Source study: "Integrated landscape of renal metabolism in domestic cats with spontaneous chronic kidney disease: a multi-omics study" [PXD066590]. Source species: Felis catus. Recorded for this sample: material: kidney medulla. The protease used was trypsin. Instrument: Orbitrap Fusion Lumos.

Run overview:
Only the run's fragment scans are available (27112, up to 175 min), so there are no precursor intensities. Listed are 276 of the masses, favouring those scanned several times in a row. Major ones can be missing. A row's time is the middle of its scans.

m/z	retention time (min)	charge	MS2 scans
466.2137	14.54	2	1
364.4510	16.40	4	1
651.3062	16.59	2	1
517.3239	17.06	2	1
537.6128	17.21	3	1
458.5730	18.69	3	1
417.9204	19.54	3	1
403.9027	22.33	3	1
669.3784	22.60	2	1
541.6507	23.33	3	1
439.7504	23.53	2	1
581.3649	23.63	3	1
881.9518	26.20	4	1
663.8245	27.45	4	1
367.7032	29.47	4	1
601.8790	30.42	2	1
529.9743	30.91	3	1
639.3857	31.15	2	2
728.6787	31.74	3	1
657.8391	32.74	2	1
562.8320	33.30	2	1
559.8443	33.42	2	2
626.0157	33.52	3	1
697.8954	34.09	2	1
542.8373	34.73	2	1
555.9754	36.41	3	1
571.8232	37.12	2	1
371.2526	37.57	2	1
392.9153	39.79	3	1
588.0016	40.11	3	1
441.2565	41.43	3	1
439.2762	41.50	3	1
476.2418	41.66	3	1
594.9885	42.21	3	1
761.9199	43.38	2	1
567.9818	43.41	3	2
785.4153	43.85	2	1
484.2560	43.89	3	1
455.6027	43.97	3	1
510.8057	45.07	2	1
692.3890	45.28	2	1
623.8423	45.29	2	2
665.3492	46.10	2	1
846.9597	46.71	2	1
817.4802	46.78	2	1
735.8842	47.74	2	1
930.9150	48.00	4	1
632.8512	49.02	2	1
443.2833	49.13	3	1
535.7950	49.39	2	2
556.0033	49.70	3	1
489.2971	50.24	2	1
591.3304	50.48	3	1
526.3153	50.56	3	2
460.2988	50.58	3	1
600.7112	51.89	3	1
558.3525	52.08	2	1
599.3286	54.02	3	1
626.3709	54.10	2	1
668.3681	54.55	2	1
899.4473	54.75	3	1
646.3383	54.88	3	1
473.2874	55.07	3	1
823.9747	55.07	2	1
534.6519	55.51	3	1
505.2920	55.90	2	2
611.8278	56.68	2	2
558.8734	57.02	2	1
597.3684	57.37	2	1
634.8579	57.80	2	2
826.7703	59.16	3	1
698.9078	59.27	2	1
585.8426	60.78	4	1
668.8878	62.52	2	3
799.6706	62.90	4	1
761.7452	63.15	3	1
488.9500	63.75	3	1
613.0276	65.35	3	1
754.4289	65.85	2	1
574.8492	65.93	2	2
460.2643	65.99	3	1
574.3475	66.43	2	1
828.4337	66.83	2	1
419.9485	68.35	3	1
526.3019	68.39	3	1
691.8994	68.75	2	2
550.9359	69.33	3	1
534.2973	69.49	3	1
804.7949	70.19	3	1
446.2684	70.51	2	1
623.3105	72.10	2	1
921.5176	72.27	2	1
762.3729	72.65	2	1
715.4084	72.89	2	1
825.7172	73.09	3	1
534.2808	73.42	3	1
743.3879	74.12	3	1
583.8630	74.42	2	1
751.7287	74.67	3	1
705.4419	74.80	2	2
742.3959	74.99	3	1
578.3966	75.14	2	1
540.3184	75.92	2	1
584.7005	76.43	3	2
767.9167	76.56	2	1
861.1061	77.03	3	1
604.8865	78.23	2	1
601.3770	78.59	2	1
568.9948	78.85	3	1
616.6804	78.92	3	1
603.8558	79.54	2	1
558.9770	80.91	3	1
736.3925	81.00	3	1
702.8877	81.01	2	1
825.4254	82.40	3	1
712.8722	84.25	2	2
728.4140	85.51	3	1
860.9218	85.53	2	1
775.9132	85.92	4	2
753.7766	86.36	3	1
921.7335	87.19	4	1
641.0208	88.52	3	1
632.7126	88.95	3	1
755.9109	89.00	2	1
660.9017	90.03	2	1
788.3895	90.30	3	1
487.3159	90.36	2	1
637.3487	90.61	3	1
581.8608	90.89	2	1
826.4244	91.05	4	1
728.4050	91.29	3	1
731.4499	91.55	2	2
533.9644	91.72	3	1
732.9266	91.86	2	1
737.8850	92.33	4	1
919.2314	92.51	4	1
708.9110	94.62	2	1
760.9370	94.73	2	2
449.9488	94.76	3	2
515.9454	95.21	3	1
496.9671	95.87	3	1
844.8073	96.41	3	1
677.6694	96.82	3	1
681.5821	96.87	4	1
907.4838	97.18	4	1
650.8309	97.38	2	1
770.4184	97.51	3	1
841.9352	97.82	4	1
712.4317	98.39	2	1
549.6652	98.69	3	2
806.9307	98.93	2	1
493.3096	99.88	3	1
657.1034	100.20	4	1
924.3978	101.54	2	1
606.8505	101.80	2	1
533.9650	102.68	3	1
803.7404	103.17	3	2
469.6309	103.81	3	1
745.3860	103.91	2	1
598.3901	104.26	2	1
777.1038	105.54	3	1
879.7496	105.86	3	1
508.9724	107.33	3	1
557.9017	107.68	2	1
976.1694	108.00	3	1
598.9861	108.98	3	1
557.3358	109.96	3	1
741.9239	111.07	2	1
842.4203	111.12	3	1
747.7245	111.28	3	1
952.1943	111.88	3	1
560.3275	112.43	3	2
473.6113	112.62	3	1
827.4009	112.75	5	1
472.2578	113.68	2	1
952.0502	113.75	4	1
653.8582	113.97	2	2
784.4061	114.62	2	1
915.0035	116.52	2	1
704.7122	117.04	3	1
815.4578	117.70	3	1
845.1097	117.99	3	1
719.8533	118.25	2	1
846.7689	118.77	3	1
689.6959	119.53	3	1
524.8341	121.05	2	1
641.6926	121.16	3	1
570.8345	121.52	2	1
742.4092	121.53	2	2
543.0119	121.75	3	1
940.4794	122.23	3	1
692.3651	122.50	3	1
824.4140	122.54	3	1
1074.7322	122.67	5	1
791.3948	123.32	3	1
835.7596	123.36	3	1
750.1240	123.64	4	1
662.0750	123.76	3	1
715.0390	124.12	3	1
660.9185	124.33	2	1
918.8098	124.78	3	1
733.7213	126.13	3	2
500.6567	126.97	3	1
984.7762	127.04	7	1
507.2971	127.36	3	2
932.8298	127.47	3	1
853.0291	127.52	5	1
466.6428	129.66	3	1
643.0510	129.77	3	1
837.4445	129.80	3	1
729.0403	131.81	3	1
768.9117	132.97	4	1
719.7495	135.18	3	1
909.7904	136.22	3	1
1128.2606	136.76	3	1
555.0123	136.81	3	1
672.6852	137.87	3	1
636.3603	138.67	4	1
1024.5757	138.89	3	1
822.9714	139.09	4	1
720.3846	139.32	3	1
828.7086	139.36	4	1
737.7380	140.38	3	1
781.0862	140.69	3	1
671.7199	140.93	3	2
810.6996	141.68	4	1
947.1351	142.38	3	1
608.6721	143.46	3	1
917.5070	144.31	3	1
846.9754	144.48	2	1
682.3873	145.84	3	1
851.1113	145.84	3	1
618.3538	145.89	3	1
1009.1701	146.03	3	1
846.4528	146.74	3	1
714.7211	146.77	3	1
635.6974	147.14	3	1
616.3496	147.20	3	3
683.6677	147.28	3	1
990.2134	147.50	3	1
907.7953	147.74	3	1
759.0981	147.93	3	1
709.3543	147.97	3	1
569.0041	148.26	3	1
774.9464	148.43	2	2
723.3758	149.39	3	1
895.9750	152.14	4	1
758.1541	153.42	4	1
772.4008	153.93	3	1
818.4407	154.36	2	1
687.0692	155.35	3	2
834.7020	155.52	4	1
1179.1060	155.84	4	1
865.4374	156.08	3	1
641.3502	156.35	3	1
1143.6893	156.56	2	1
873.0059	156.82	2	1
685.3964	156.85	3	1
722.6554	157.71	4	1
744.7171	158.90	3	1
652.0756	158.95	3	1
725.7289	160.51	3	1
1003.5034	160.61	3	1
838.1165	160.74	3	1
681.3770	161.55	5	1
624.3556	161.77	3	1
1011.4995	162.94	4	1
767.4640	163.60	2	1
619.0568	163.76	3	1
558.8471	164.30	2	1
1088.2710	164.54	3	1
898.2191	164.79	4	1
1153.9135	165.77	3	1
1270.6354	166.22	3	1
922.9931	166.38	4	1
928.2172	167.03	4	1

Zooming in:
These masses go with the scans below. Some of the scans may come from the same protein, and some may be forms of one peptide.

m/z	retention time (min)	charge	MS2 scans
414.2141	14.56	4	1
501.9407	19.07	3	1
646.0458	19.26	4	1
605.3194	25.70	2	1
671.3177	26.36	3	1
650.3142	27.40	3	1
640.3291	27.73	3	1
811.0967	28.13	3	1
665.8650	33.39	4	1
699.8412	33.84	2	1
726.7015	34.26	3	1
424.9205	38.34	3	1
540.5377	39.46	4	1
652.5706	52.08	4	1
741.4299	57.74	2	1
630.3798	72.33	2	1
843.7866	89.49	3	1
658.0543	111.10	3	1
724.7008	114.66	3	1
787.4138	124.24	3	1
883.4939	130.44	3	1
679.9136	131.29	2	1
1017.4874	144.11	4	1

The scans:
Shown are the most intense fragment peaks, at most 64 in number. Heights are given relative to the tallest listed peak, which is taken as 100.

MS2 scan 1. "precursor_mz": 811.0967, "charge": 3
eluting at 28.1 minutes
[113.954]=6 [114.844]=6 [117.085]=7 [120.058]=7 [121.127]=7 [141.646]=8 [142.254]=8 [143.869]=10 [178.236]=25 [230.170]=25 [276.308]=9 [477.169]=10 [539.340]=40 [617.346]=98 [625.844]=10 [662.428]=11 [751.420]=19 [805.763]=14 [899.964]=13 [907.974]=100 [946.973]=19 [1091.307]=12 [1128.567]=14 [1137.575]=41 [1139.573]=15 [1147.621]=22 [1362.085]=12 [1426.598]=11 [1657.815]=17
Proposed peptide: SGK(tmt)DPNHYRPEGLPDK(tmt)Y
Match confidence: 0.90
Interpreted peaks: {"230.170": "intact tag", "539.340": "y2", "617.346": "b4", "751.420": "y4", "907.974": "y13²⁺", "946.973": "b15²⁺", "1128.567": "b8", "1147.621": "y8"}

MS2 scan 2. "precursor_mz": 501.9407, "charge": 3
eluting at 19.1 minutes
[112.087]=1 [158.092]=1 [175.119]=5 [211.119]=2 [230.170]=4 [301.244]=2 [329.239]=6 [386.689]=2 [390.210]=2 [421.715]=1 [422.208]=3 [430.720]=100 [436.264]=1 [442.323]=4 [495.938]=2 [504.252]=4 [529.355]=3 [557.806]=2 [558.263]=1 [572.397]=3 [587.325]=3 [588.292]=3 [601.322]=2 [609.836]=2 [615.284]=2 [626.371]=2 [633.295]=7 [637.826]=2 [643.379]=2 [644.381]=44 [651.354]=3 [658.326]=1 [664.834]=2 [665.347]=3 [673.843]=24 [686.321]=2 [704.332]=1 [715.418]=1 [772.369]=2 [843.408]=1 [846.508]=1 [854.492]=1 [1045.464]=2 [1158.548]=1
Proposed peptide: (tmt)-VISDARENSQR
Match confidence: 0.99
Interpreted peaks: {"112.087": "Imm-R-NH3", "158.092": "y1-NH3", "175.119": "y1", "230.170": "intact tag", "301.244": "a1", "329.239": "b1", "386.689": "y6-NH3²⁺", "390.210": "y3", "421.715": "y7-H2O²⁺", "422.208": "y7-NH3²⁺", "430.720": "y7²⁺", "436.264": "b6²⁺", "442.323": "b2", "495.938": "parent-H2O³⁺", "504.252": "y4", "529.355": "b3", "557.806": "b8²⁺", "588.292": "y10²⁺", "601.322": "b9²⁺", "615.284": "y5-H2O", "626.371": "b4-H2O", "633.295": "y5", "644.381": "b4", "665.347": "b10²⁺", "715.418": "b5", "772.369": "y6-NH3", "843.408": "y7-NH3", "854.492": "b6-NH3", "1045.464": "y9-NH3", "1158.548": "y10-NH3"}

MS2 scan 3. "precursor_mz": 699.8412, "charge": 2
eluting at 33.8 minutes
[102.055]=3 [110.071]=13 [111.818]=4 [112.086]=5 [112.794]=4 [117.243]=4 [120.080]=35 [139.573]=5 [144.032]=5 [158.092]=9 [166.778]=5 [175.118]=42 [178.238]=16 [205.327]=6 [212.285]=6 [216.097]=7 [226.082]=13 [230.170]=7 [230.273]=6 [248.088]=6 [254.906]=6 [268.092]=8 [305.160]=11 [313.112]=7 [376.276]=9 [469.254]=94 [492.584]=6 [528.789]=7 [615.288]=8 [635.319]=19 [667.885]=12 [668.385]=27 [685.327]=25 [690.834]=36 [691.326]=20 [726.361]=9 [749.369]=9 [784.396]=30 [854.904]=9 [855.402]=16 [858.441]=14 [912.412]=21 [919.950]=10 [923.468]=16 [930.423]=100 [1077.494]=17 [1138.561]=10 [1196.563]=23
Proposed peptide: ENSQRVTDFFR
Match confidence: 0.99
Interpreted peaks: {"102.055": "a1", "112.086": "Imm-R-NH3", "120.080": "Imm-F", "158.092": "y1-NH3", "175.118": "y1", "216.097": "a2", "226.082": "b2-H2O", "305.160": "y2-NH3", "313.112": "b3-H2O", "469.254": "y3", "615.288": "b5", "635.319": "y10²⁺", "685.327": "y5", "690.834": "parent-H2O²⁺", "691.326": "parent-NH3²⁺", "784.396": "y6", "912.412": "b8-H2O", "923.468": "y7-NH3", "930.423": "b8", "1077.494": "b9", "1138.561": "y9-NH3"}

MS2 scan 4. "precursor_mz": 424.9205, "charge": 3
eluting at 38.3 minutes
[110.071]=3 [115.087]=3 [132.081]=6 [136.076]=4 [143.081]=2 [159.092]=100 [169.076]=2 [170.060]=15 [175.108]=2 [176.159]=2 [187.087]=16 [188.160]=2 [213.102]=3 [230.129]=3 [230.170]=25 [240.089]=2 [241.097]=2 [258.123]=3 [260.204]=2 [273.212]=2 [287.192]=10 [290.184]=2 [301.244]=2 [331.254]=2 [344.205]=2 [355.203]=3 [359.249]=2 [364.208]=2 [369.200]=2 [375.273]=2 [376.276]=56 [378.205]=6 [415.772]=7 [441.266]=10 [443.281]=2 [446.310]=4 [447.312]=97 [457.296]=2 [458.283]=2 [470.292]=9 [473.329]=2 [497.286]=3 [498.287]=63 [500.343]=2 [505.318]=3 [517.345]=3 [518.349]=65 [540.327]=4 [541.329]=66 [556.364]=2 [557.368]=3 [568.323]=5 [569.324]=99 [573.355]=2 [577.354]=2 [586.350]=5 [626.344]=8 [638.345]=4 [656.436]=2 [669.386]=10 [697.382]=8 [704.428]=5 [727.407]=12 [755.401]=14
Proposed peptide: (tmt)-GPGGAWAAK(tmt)
Match confidence: 0.99
Interpreted peaks: {"115.087": "AA-CO internal", "143.081": "AA internal", "159.092": "Imm-W", "230.129": "AW-CO internal", "230.170": "intact tag", "258.123": "AW internal", "287.192": "b1", "344.205": "y4-NH3²⁺", "359.249": "y1-NH3", "376.276": "y1", "441.266": "b3", "447.312": "y2", "470.292": "a4", "498.287": "b4", "500.343": "y3-H2O", "518.349": "y3", "541.329": "a5", "569.324": "b5", "704.428": "y4", "727.407": "a6", "755.401": "b6"}

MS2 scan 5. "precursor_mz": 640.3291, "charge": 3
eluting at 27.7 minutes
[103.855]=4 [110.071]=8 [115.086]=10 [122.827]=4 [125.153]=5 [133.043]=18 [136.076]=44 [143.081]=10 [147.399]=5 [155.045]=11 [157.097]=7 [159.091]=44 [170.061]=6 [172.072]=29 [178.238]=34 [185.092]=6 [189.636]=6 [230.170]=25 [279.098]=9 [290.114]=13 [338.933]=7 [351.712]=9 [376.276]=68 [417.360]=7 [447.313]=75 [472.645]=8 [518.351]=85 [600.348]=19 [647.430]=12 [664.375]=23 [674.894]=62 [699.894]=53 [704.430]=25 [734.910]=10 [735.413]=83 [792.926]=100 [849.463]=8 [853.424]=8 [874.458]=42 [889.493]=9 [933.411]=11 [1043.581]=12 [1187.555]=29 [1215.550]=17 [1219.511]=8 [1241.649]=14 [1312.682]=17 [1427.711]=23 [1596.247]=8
Relative to scan 4, the neutral mass is about 646.23 Da heavier. The peaks in common include scan 4's y1, y2, y3 and y4. Shifted by that mass: scan 4's b1 to 933.411 (b9 here), b5 to 1215.550 (b13 here).
Proposed peptide: GNYDAAQRGPGGAWAAK(tmt)
Match confidence: 0.99
Interpreted peaks: {"115.086": "AA-CO internal", "136.076": "Imm-Y", "143.081": "AA internal", "155.045": "b2-NH3", "159.091": "Imm-W", "172.072": "b2", "230.170": "intact tag", "279.098": "YD internal", "376.276": "y1", "447.313": "y2", "518.351": "y3", "600.348": "y10²⁺", "664.375": "y11²⁺", "699.894": "y12²⁺", "704.430": "y4", "735.413": "y13²⁺", "792.926": "y14²⁺", "874.458": "y15²⁺", "933.411": "b9", "1043.581": "y9", "1187.555": "a13", "1215.550": "b13"}

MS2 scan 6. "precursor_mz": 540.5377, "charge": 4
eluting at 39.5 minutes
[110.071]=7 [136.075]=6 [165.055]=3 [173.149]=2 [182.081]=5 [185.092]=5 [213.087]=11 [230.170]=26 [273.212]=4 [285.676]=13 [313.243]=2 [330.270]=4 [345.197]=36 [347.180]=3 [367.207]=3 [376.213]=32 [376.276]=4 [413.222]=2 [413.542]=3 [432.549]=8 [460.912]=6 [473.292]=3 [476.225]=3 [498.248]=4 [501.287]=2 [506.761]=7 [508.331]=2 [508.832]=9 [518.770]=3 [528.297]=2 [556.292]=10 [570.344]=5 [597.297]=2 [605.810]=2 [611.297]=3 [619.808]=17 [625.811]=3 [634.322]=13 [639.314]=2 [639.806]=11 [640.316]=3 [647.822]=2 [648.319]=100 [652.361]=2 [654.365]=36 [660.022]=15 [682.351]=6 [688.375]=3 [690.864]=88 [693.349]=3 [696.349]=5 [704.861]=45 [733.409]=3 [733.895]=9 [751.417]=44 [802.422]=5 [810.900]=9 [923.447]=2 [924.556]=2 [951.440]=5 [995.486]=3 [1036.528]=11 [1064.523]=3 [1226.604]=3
Relative to scan 1, the neutral mass is about 272.15 Da lighter. The peaks in common include scan 1's y4. Shifted by that mass, divided by the ion's charge: scan 1's b4 to 345.197 (b1 here), b15²⁺ to 810.900 (b12²⁺ here).
Proposed peptide: (tmt)-DPNHYRPEGLPDK(tmt)Y
Match confidence: 0.99
Interpreted peaks: {"110.071": "Imm-H", "136.075": "Imm-Y", "182.081": "y1", "185.092": "PD-CO internal", "213.087": "PD internal", "230.170": "intact tag", "345.197": "b1", "347.180": "b4²⁺", "367.207": "y4-H2O²⁺", "376.213": "y4²⁺", "413.542": "b8³⁺", "432.549": "b9³⁺", "473.292": "DK(tmt) internal", "498.248": "b6-NH3²⁺", "506.761": "b6²⁺", "528.297": "a3", "556.292": "b3", "570.344": "PDK(tmt) internal", "611.297": "b8-NH3²⁺", "619.808": "b8²⁺", "639.314": "b9-H2O²⁺", "639.806": "b9-NH3²⁺", "648.319": "b9²⁺", "652.361": "y9²⁺", "654.365": "y3", "660.022": "b13³⁺", "693.349": "b4", "696.349": "b10-NH3²⁺", "704.861": "b10²⁺", "733.409": "y4-H2O", "733.895": "y10²⁺", "751.417": "y4", "802.422": "y11²⁺", "810.900": "b12²⁺", "995.486": "b6-NH3"}

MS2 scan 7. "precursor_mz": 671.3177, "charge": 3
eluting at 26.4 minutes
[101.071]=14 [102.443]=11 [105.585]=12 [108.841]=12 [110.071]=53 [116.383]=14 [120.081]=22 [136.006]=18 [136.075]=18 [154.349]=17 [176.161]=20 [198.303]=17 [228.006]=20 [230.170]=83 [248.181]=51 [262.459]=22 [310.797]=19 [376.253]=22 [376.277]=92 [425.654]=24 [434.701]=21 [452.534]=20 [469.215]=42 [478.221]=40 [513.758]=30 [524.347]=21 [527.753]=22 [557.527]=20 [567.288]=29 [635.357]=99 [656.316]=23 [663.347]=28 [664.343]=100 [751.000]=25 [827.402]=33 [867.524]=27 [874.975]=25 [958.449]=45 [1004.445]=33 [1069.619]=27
Proposed peptide: (tmt)-HSSDPDSVMYPTYGAR
Match confidence: 0.90
Interpreted peaks: {"110.071": "Imm-H", "136.075": "Imm-Y", "230.170": "intact tag", "434.701": "b6²⁺", "469.215": "b7-H2O²⁺", "478.221": "b7²⁺", "527.753": "b8²⁺", "567.288": "y5", "656.316": "b4", "664.343": "y6", "827.402": "y7", "958.449": "y8"}

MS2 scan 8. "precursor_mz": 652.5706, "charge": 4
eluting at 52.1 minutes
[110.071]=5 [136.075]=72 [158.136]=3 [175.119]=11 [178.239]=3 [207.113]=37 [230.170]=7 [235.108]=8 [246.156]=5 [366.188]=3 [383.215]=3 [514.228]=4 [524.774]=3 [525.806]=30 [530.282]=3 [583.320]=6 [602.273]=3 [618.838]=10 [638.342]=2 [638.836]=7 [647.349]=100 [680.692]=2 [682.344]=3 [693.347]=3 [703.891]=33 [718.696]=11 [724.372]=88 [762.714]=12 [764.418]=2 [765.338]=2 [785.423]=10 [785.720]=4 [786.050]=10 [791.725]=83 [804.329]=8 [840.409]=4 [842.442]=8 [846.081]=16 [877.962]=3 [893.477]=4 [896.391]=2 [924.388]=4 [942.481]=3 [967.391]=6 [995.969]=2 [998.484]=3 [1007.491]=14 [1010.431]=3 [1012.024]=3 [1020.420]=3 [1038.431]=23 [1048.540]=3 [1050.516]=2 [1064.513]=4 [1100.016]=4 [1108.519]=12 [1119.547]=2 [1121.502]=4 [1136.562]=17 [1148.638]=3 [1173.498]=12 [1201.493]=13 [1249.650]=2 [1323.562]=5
Proposed peptide: AYSDMREANYIGADK(tmt)YFHAR
Match confidence: 0.99
Interpreted peaks: {"110.071": "Imm-H", "136.075": "Imm-Y", "175.119": "y1", "207.113": "a2", "230.170": "intact tag", "235.108": "b2", "246.156": "y2", "366.188": "y3-NH3", "383.215": "y3", "525.806": "y6²⁺", "530.282": "y4", "583.320": "y7²⁺", "618.838": "y8²⁺", "638.342": "y9-H2O²⁺", "638.836": "y9-NH3²⁺", "647.349": "y9²⁺", "680.692": "y15³⁺", "693.347": "y5", "703.891": "y10²⁺", "724.372": "y16³⁺", "762.714": "y17³⁺", "785.423": "y11²⁺", "791.725": "y18³⁺", "842.442": "y12²⁺", "846.081": "y19³⁺", "877.962": "y13²⁺", "896.391": "a8", "924.388": "b8", "942.481": "y14²⁺", "1010.431": "a9", "1012.024": "y15-NH3²⁺", "1020.420": "b9-H2O", "1038.431": "b9", "1173.498": "a10", "1201.493": "b10"}

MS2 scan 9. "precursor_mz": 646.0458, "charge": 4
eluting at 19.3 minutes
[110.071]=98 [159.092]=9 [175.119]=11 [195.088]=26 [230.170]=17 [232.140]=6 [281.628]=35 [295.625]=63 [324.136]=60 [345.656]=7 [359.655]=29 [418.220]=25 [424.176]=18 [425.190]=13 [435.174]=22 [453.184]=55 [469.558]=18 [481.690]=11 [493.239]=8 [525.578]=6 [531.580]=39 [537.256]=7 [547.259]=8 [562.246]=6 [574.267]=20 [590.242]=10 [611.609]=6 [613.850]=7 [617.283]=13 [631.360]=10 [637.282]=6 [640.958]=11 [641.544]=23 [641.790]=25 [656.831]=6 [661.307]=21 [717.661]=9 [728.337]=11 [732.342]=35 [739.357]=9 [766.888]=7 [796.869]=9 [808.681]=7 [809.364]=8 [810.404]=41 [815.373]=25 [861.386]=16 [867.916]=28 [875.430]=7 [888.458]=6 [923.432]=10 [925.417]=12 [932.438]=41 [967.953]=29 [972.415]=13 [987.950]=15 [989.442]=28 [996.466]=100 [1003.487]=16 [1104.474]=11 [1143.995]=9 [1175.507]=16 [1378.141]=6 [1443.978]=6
Proposed peptide: HGNSGHGAEDSK(tmt)ADQEANEWGR
Match confidence: 0.99
Interpreted peaks: {"110.071": "Imm-H", "159.092": "Imm-W", "175.119": "y1", "195.088": "b2", "230.170": "intact tag", "232.140": "y2", "295.625": "b6²⁺", "324.136": "b7²⁺", "359.655": "b8²⁺", "418.220": "y3", "424.176": "b9²⁺", "425.190": "a5", "435.174": "b5-H2O", "453.184": "b5", "469.558": "b12³⁺", "481.690": "b10²⁺", "493.239": "b13³⁺", "531.580": "b14³⁺", "547.259": "y4", "562.246": "a6", "574.267": "b15³⁺", "590.242": "b6", "617.283": "b16³⁺", "631.360": "DSK(tmt)A internal", "640.958": "b17³⁺", "641.544": "parent-H2O⁴⁺", "641.790": "parent-NH3⁴⁺", "661.307": "y5", "732.342": "y6", "739.357": "b13²⁺", "766.888": "y11²⁺", "796.869": "b14²⁺", "810.404": "y12²⁺", "815.373": "y21³⁺", "861.386": "y7", "867.916": "y13²⁺", "923.432": "y14-H2O²⁺", "925.417": "b16²⁺", "932.438": "y14²⁺", "967.953": "y15²⁺", "972.415": "y8-NH3", "987.950": "y16-NH3²⁺", "989.442": "y8", "996.466": "y16²⁺", "1104.474": "y9", "1175.507": "y10"}

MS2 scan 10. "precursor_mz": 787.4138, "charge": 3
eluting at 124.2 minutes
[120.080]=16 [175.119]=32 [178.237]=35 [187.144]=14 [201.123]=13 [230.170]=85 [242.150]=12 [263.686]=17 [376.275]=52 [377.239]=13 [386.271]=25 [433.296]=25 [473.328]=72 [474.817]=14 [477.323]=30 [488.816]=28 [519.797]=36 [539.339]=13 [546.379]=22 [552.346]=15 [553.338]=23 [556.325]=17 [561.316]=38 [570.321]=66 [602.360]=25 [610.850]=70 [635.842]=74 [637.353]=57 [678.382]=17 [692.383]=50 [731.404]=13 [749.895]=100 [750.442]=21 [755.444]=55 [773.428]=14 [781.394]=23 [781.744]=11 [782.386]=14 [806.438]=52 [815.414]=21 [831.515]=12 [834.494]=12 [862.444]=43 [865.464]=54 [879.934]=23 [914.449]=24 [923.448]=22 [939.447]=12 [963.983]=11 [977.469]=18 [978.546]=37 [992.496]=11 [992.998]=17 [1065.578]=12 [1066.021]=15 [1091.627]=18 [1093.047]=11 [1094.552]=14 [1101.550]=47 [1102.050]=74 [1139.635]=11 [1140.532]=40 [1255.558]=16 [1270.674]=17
Proposed peptide: (tmt)-FK(tmt)LEEDYDMESVLQR
Match confidence: 0.99
Interpreted peaks: {"120.080": "Imm-F", "175.119": "y1", "230.170": "intact tag", "377.239": "b1", "488.816": "b4²⁺", "553.338": "b5²⁺", "602.360": "y5", "610.850": "b6²⁺", "692.383": "b7²⁺", "731.404": "y6", "749.895": "b8²⁺", "815.414": "b9²⁺", "862.444": "y7", "879.934": "b10²⁺", "914.449": "b11-H2O²⁺", "923.448": "b11²⁺", "963.983": "b12-H2O²⁺", "977.469": "y8", "992.496": "y14²⁺", "992.998": "y14²⁺ iso1", "1140.532": "y9", "1255.558": "y10"}

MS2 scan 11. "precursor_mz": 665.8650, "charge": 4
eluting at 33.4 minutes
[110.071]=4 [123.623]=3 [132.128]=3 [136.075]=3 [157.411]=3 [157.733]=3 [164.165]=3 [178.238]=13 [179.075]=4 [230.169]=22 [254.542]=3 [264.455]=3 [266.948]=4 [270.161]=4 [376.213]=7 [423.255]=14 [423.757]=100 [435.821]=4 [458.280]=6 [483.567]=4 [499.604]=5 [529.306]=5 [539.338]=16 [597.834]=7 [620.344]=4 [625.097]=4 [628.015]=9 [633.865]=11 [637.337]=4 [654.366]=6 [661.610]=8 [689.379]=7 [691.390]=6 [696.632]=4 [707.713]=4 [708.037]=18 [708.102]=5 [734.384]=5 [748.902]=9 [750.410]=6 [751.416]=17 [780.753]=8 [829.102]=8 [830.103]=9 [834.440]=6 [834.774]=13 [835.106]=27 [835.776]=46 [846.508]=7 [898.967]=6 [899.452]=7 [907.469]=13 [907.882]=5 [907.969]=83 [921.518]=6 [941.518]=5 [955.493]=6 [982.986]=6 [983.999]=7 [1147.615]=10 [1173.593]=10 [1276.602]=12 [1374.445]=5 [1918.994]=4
Compared with scan 1, this peptide measures about 229.16 Da heavier. Recurring here: that scan's y2, y4, y8 and y13²⁺. Shifted by that mass: that scan's b4 to 846.508.
Proposed peptide: (tmt)-SGK(tmt)DPNHYRPEGLPDK(tmt)Y
Match confidence: 0.99
Interpreted peaks: {"110.071": "Imm-H", "136.075": "Imm-Y", "230.169": "intact tag", "376.213": "y4²⁺", "423.757": "b4²⁺", "529.306": "b6²⁺", "539.338": "y2", "597.834": "b7²⁺", "654.366": "y3", "661.610": "parent-NH3⁴⁺", "708.037": "b15³⁺", "734.384": "y4-NH3", "748.902": "b9-NH3²⁺", "751.416": "y4", "846.508": "b4", "898.967": "b12²⁺", "899.452": "y13-NH3²⁺", "907.969": "y13²⁺", "921.518": "y6", "1147.615": "y8"}

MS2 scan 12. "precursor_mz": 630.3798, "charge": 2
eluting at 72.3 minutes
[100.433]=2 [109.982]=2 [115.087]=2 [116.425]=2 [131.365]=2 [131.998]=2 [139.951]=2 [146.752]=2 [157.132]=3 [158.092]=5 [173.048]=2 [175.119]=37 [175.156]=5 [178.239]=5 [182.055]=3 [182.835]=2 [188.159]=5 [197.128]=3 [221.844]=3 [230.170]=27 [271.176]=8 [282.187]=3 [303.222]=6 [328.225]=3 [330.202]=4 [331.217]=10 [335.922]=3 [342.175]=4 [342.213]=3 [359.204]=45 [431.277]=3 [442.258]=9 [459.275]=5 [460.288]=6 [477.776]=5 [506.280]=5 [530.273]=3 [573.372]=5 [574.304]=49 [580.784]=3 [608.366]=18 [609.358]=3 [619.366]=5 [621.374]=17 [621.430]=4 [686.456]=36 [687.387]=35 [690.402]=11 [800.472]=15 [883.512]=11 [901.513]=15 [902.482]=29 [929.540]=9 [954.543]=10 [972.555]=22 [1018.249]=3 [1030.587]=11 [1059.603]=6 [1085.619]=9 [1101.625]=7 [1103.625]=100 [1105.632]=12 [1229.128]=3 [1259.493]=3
Proposed peptide: (tmt)-TQDIITAIR
Match confidence: 0.99
Interpreted peaks: {"158.092": "y1-NH3", "175.119": "y1", "230.170": "intact tag", "271.176": "y2-NH3", "303.222": "a1", "328.225": "IIT internal", "331.217": "b1", "342.213": "y3-NH3", "431.277": "a2", "459.275": "b2", "460.288": "y4", "573.372": "y5", "574.304": "b3", "621.374": "parent-H2O²⁺", "686.456": "y6", "687.387": "b4", "800.472": "b5", "883.512": "b6-H2O", "901.513": "b6", "929.540": "y8", "954.543": "b7-H2O", "972.555": "b7"}
Looks chimeric with: (tmt)-FELAPDPSR [z=2] - y3 359.204, b2 506.280, b3 619.366, b4 690.402, b6 902.482

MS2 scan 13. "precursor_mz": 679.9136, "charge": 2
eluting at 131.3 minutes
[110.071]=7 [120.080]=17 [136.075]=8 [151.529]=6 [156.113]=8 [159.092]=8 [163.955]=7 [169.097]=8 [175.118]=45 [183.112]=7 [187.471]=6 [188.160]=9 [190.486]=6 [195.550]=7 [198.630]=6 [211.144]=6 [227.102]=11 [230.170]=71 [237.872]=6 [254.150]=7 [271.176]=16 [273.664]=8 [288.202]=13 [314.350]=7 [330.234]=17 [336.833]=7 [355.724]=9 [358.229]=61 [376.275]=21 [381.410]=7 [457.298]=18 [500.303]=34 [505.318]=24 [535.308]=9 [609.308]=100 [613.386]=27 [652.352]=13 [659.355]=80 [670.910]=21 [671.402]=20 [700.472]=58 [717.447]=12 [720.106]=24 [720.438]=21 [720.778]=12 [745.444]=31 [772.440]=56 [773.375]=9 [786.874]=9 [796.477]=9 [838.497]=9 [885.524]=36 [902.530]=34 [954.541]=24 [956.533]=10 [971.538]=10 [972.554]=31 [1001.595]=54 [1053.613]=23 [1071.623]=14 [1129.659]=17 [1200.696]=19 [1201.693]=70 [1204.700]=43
Proposed peptide: (tmt)-QVSDLISVLR
Match confidence: 0.99
Interpreted peaks: {"175.118": "y1", "230.170": "intact tag", "271.176": "y2-NH3", "288.202": "y2", "330.234": "a1", "358.229": "b1", "457.298": "b2", "659.355": "b4", "670.910": "parent-H2O²⁺", "671.402": "parent-NH3²⁺", "700.472": "y6", "772.440": "b5", "885.524": "b6", "902.530": "y8", "954.541": "b7-H2O", "972.554": "b7", "1001.595": "y9", "1053.613": "b8-H2O", "1071.623": "b8"}

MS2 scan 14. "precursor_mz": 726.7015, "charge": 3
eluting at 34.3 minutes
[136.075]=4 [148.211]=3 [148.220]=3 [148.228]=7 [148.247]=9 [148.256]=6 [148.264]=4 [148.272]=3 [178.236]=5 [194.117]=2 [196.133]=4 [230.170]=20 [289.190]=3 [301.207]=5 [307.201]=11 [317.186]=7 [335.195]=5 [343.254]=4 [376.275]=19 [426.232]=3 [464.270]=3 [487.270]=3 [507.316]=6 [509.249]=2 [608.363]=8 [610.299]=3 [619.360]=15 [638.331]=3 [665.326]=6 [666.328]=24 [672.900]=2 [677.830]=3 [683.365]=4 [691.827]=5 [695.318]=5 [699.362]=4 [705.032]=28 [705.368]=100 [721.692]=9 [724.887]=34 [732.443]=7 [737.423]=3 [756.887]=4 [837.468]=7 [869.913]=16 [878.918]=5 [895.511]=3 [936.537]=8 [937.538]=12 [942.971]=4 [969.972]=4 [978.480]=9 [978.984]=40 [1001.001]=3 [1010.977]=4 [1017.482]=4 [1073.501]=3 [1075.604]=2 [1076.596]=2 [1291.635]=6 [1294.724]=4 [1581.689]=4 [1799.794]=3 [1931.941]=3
Proposed peptide: (tmt)-AYSDM(ox)REANYIGADK(tmt)
Match confidence: 0.99
Interpreted peaks: {"136.075": "Imm-Y", "230.170": "intact tag", "301.207": "b1", "376.275": "y1", "464.270": "b2", "619.360": "y4", "638.331": "a4", "666.328": "b4", "683.365": "y10²⁺", "705.368": "parent-CH4SO³⁺", "724.887": "y11-CH4SO²⁺", "732.443": "y5", "756.887": "y11²⁺", "895.511": "y6"}

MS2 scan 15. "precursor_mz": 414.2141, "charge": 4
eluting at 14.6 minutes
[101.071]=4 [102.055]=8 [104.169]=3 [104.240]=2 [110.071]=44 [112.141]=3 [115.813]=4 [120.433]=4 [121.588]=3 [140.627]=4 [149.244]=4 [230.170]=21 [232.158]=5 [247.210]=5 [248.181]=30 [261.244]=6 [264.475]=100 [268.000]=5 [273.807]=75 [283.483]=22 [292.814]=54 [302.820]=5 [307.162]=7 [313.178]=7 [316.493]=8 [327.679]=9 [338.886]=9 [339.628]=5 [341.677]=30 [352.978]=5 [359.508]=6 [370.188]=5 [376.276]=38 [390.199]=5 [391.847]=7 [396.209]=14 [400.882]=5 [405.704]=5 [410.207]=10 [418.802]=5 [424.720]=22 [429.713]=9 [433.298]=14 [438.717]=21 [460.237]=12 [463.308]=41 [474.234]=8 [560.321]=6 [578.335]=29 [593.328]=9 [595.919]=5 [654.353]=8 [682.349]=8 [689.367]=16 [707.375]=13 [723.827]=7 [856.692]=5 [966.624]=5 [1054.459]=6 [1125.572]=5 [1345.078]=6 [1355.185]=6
Proposed peptide: (tmt)-HGNSGHGAEDSK(tmt)
Match confidence: 0.99
Interpreted peaks: {"102.055": "Imm-E", "110.071": "Imm-H", "230.170": "intact tag", "232.158": "y2²⁺", "273.807": "b6³⁺", "292.814": "b7³⁺", "316.493": "b8³⁺", "341.677": "b5²⁺", "359.508": "b9³⁺", "376.276": "y1", "410.207": "b6²⁺", "429.713": "b7-H2O²⁺", "438.717": "b7²⁺", "463.308": "y2", "474.234": "b8²⁺", "560.321": "y3-H2O", "578.335": "y3", "654.353": "a5", "682.349": "b5", "689.367": "y4-H2O", "707.375": "y4"}

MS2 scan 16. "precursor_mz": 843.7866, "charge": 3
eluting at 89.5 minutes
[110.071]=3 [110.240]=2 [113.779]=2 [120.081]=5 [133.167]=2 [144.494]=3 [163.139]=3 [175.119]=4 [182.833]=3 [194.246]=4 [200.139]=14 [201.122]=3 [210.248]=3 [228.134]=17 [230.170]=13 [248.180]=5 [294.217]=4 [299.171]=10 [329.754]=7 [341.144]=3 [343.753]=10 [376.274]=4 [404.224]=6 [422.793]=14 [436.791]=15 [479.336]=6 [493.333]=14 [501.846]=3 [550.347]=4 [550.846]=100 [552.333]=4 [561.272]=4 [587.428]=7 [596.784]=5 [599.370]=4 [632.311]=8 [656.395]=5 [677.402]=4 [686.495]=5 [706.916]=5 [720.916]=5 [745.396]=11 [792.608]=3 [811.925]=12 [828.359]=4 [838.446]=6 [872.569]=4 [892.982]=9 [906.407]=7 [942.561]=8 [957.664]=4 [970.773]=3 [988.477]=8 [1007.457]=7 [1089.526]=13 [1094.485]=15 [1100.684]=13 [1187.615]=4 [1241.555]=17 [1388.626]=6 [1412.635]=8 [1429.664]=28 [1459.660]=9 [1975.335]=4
Proposed peptide: (tmt)-K(tmt)VWLDPNETNEIANANSR
Match confidence: 0.99
Interpreted peaks: {"175.119": "y1", "230.170": "intact tag", "294.217": "b1²⁺", "299.171": "IAN internal", "341.144": "PNE internal", "343.753": "b2²⁺", "436.791": "b3²⁺", "493.333": "b4²⁺", "550.846": "b5²⁺", "561.272": "y5", "587.428": "b1", "599.370": "b6²⁺", "632.311": "y6", "656.395": "b7²⁺", "686.495": "b2", "720.916": "b8²⁺", "745.396": "y7", "872.569": "b3", "892.982": "b11²⁺", "988.477": "y9", "1089.526": "y10", "1100.684": "b5", "1412.635": "y13-NH3", "1429.664": "y13"}

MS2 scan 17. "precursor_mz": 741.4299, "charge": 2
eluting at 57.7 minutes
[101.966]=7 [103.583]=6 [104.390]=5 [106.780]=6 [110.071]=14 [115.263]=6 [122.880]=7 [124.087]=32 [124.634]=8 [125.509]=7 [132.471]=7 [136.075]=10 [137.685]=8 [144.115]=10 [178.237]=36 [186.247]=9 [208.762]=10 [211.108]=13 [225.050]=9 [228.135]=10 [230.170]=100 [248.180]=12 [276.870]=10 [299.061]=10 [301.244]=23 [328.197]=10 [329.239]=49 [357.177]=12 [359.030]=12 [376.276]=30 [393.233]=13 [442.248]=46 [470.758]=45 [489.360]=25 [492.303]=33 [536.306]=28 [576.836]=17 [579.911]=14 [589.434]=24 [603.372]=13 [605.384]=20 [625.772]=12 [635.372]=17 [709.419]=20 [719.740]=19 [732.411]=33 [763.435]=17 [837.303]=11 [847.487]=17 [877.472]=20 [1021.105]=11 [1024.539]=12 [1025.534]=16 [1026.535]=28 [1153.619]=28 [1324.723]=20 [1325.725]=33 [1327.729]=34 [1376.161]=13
Proposed peptide: (tmt)-VYINQVC(cam)K(tmt)
Match confidence: 0.99
Interpreted peaks: {"136.075": "Imm-Y", "230.170": "intact tag", "301.244": "a1", "329.239": "b1", "376.276": "y1", "492.303": "b2", "536.306": "y2", "605.384": "b3", "635.372": "y3", "763.435": "y4", "847.487": "b5", "877.472": "y5", "1153.619": "y7"}

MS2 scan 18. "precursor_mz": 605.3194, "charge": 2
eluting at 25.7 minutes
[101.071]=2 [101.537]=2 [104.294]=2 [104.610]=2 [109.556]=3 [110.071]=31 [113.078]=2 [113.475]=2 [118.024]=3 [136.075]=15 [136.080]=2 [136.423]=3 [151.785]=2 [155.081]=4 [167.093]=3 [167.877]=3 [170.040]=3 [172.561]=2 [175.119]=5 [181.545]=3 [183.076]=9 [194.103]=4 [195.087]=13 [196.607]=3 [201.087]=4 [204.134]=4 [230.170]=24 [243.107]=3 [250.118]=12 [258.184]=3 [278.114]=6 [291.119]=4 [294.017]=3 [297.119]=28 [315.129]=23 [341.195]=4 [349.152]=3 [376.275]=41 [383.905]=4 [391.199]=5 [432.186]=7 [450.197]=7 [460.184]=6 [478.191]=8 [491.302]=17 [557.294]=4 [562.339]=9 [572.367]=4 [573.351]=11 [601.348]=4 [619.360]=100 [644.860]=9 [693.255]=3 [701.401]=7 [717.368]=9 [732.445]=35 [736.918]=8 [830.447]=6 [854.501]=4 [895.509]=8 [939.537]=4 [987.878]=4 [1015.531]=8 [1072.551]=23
Against scan 14, the neutral mass is about 968.46 Da lighter. The peaks in common include that scan's y1, y4, y5 and y6.
Proposed peptide: EANYIGADK(tmt)
Match confidence: 0.99
Interpreted peaks: {"136.075": "Imm-Y", "183.076": "b2-H2O", "201.087": "b2", "230.170": "intact tag", "250.118": "NY-CO internal", "278.114": "NY internal", "297.119": "b3-H2O", "315.129": "b3", "349.152": "ANY internal", "376.275": "y1", "391.199": "NYI internal", "450.197": "a4", "460.184": "b4-H2O", "478.191": "b4", "491.302": "y2", "562.339": "y3", "601.348": "y4-H2O", "619.360": "y4", "732.445": "y5", "895.509": "y6"}

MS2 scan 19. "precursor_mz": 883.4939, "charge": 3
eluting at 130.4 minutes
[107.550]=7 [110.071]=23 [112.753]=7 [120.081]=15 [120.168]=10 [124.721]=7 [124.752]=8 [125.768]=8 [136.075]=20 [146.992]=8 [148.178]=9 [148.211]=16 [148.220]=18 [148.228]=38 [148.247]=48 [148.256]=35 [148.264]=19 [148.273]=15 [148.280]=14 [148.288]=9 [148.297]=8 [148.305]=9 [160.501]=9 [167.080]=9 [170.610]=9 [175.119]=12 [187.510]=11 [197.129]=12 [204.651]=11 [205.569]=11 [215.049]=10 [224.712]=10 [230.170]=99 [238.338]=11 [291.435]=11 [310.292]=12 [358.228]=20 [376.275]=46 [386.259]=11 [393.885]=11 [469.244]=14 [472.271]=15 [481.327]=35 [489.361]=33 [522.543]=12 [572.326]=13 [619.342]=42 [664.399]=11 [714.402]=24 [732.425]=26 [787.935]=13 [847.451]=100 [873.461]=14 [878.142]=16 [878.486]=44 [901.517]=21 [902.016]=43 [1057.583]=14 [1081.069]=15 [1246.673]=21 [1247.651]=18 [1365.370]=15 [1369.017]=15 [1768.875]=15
Proposed peptide: (tmt)-QNFIDPLQNLC(cam)DK(tmt)DLK(tmt)
Match confidence: 0.99
Interpreted peaks: {"120.081": "Imm-F", "230.170": "intact tag", "358.228": "b1", "376.275": "y1", "472.271": "b2", "481.327": "y4²⁺", "489.361": "y2", "619.342": "b3", "732.425": "b4", "787.935": "y9-NH3²⁺", "847.451": "b5", "901.517": "y11²⁺", "902.016": "y11²⁺ iso1", "1057.583": "b7"}

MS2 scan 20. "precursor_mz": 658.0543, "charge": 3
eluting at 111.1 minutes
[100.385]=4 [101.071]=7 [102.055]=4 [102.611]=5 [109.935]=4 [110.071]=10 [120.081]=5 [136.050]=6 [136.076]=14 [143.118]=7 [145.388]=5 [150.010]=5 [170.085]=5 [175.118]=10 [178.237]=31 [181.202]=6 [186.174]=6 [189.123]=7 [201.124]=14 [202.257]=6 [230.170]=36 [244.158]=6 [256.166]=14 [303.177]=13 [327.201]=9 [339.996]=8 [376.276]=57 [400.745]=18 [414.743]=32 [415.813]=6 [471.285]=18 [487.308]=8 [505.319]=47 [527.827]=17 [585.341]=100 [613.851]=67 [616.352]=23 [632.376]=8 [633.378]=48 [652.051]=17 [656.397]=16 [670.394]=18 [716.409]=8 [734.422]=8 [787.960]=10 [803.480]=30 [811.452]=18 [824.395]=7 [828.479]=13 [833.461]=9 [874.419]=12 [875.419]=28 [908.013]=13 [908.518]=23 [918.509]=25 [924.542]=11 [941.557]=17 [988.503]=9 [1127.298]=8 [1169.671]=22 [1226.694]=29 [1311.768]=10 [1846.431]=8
Proposed peptide: (tmt)-IRAEELLDGIQEK(tmt)
Match confidence: 0.99
Interpreted peaks: {"101.071": "Imm-Q", "102.055": "Imm-E", "230.170": "intact tag", "244.158": "y2-H2O²⁺", "376.276": "y1", "414.743": "b5²⁺", "471.285": "b6²⁺", "487.308": "y2-H2O", "505.319": "y2", "527.827": "b7²⁺", "585.341": "b8²⁺", "613.851": "b9²⁺", "616.352": "y3-NH3", "633.378": "y3", "652.051": "parent-H2O³⁺", "670.394": "b10²⁺", "734.422": "b11²⁺", "803.480": "y5", "811.452": "b5-NH3", "828.479": "b5", "918.509": "y6", "924.542": "b6-NH3", "941.557": "b6", "1169.671": "b8", "1226.694": "b9"}

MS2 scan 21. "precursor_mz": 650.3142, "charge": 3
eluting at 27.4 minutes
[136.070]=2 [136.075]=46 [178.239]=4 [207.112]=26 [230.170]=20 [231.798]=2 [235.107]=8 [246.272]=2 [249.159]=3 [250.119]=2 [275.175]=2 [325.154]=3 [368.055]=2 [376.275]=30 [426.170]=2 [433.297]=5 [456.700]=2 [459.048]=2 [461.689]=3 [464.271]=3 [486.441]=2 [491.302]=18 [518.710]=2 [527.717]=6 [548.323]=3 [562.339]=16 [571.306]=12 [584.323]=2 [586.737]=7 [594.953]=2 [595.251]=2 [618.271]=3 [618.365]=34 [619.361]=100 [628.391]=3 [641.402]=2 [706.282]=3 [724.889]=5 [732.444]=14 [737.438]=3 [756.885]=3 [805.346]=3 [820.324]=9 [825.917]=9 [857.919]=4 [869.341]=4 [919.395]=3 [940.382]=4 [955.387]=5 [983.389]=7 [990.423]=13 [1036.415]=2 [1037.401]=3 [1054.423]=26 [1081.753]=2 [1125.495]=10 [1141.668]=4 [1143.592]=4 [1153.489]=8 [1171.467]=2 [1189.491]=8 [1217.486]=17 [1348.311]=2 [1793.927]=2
Compared with scan 14, this peptide measures about 229.16 Da lighter. Shared peaks include scan 14's y1, y4, y5 and y11²⁺. Moved by the same mass: that scan's b2 to 235.107.
Proposed peptide: AYSDM(ox)REANYIGADK(tmt)
Match confidence: 0.99
Interpreted peaks: {"136.075": "Imm-Y", "207.112": "a2", "230.170": "intact tag", "235.107": "b2", "376.275": "y1", "426.170": "b7-H2O²⁺", "461.689": "b8-H2O²⁺", "491.302": "y2", "518.710": "b9-H2O²⁺", "527.717": "b9²⁺", "562.339": "y3", "619.361": "y4", "724.889": "y11-CH4SO²⁺", "732.444": "y5", "756.885": "y11²⁺", "805.346": "b7-CH4SO", "825.917": "y13-CH4SO²⁺", "857.919": "y13²⁺", "869.341": "b7", "940.382": "b8", "990.423": "b9-CH4SO", "1036.415": "b9-H2O", "1037.401": "b9-NH3", "1054.423": "b9", "1153.489": "b10-CH4SO", "1189.491": "a10", "1217.486": "b10"}

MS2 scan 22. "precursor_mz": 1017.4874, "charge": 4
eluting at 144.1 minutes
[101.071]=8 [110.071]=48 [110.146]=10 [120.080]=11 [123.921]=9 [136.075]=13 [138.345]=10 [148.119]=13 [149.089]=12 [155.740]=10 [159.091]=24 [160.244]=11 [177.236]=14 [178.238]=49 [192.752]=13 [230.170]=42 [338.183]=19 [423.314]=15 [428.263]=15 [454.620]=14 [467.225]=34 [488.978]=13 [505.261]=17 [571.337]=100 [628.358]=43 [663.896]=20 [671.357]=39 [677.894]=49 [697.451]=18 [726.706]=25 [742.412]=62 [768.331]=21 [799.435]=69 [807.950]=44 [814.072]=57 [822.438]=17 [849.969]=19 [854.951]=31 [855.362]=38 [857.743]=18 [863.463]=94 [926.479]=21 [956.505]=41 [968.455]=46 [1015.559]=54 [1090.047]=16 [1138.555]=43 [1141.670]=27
Proposed peptide: (tmt)-K(tmt)YIYDNVENQWHEFDMNQDGLISWDEYR isolated at M+1
Match confidence: 0.98
Interpreted peaks: {"101.071": "Imm-Q", "110.071": "Imm-H", "120.080": "Imm-F", "136.075": "Imm-Y", "159.091": "Imm-W", "230.170": "intact tag", "338.183": "y2", "467.225": "y3", "571.337": "b5²⁺", "628.358": "b6²⁺", "677.894": "b7²⁺", "726.706": "b13³⁺", "742.412": "b8²⁺", "768.331": "y5", "799.435": "b9²⁺", "814.072": "b15³⁺", "854.951": "b10-NH3²⁺", "855.362": "y6", "863.463": "b10²⁺", "956.505": "b11²⁺", "968.455": "y7", "1138.555": "y9", "1141.670": "b5"}

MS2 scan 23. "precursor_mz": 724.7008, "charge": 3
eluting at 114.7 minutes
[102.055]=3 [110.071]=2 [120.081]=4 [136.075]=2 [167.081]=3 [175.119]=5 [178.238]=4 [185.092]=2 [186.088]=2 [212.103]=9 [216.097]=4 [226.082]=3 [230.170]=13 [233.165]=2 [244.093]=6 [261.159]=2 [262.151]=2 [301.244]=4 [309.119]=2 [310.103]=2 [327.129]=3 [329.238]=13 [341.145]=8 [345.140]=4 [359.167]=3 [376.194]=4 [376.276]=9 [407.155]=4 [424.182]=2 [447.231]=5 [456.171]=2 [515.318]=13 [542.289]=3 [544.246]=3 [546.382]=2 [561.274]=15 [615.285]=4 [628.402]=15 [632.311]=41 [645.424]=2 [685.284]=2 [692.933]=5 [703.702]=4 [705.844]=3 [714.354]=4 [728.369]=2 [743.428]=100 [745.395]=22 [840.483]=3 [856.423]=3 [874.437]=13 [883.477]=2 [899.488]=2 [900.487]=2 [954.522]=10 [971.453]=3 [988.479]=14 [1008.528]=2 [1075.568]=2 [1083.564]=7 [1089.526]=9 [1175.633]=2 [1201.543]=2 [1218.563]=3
Compared with scan 16, this peptide measures about 357.26 Da lighter. The peaks in common include that scan's y1, y5, y6, y7, y9 and y10. Shifted by that mass: that scan's b2 to 329.238 (b1 here), b3 to 515.318 (b2 here), b5 to 743.428 (b4 here).
Proposed peptide: (tmt)-VWLDPNETNEIANANSR
Match confidence: 0.99
Interpreted peaks: {"102.055": "Imm-E", "175.119": "y1", "186.088": "AN internal", "212.103": "PN internal", "216.097": "TN internal", "226.082": "NE-H2O internal", "230.170": "intact tag", "244.093": "NE internal", "262.151": "y2", "301.244": "a1", "327.129": "DPN internal", "329.238": "b1", "341.145": "PNE internal", "345.140": "NET internal", "359.167": "y3-NH3", "376.194": "y3", "447.231": "y4", "456.171": "DPNE internal", "515.318": "b2", "544.246": "y5-NH3", "561.274": "y5", "615.285": "y6-NH3", "628.402": "b3", "632.311": "y6", "728.369": "y7-NH3", "743.428": "b4", "745.395": "y7", "840.483": "b5", "856.423": "y8-H2O", "874.437": "y8", "954.522": "b6", "971.453": "y9-NH3", "988.479": "y9", "1083.564": "b7", "1089.526": "y10", "1201.543": "y11-NH3", "1218.563": "y11"}

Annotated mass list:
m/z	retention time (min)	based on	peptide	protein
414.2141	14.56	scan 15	(tmt)-HGNSGHGAEDSK(tmt)	SAA1
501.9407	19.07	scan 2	(tmt)-VISDARENSQR	SAA1
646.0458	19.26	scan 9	HGNSGHGAEDSK(tmt)ADQEANEWGR	a variant or close relative of SAA1
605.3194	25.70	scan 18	EANYIGADK(tmt)	SAA1
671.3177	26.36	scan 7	(tmt)-HSSDPDSVMYPTYGAR	MMP7
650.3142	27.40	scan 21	AYSDM(ox)REANYIGADK(tmt)	SAA1
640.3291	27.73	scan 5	GNYDAAQRGPGGAWAAK(tmt)	SAA1
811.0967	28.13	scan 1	SGK(tmt)DPNHYRPEGLPDK(tmt)Y	a variant or close relative of SAA1
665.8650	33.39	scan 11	(tmt)-SGK(tmt)DPNHYRPEGLPDK(tmt)Y	a variant or close relative of SAA1
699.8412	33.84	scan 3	ENSQRVTDFFR	SAA1
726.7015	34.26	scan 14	(tmt)-AYSDM(ox)REANYIGADK(tmt)	SAA1
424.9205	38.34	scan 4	(tmt)-GPGGAWAAK(tmt)	SAA1
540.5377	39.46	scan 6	(tmt)-DPNHYRPEGLPDK(tmt)Y	a variant or close relative of SAA1
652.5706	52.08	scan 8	AYSDMREANYIGADK(tmt)YFHAR	SAA1
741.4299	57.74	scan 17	(tmt)-VYINQVC(cam)K(tmt)	LYPLA2
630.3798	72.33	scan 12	(tmt)-TQDIITAIR	HPD
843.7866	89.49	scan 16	(tmt)-K(tmt)VWLDPNETNEIANANSR	RPL19
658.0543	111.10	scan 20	(tmt)-IRAEELLDGIQEK(tmt)	NPL
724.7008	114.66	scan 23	(tmt)-VWLDPNETNEIANANSR	RPL19
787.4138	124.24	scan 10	(tmt)-FK(tmt)LEEDYDMESVLQR	SERPINB9
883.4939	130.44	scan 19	(tmt)-QNFIDPLQNLC(cam)DK(tmt)DLK(tmt)	SH3GL1
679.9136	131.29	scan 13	(tmt)-QVSDLISVLR	DDX5
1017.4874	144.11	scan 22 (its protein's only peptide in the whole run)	(tmt)-K(tmt)YIYDNVENQWHEFDMNQDGLISWDEYR isolated at M+1	CALU (rests on one peptide)

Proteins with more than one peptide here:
- Scans 1, 2, 3, 4, 5, 6, 8, 9, 11, 14, 15, 18 and 21: 11 peptides of Serum amyloid A protein (SAA1, P19707) or of its close relatives.
- Scans 16 and 23: 2 peptides of Ribosomal protein L19 (RPL19, A0ABI8AFF1). These scans cover residues 41-58 of its 216 residues.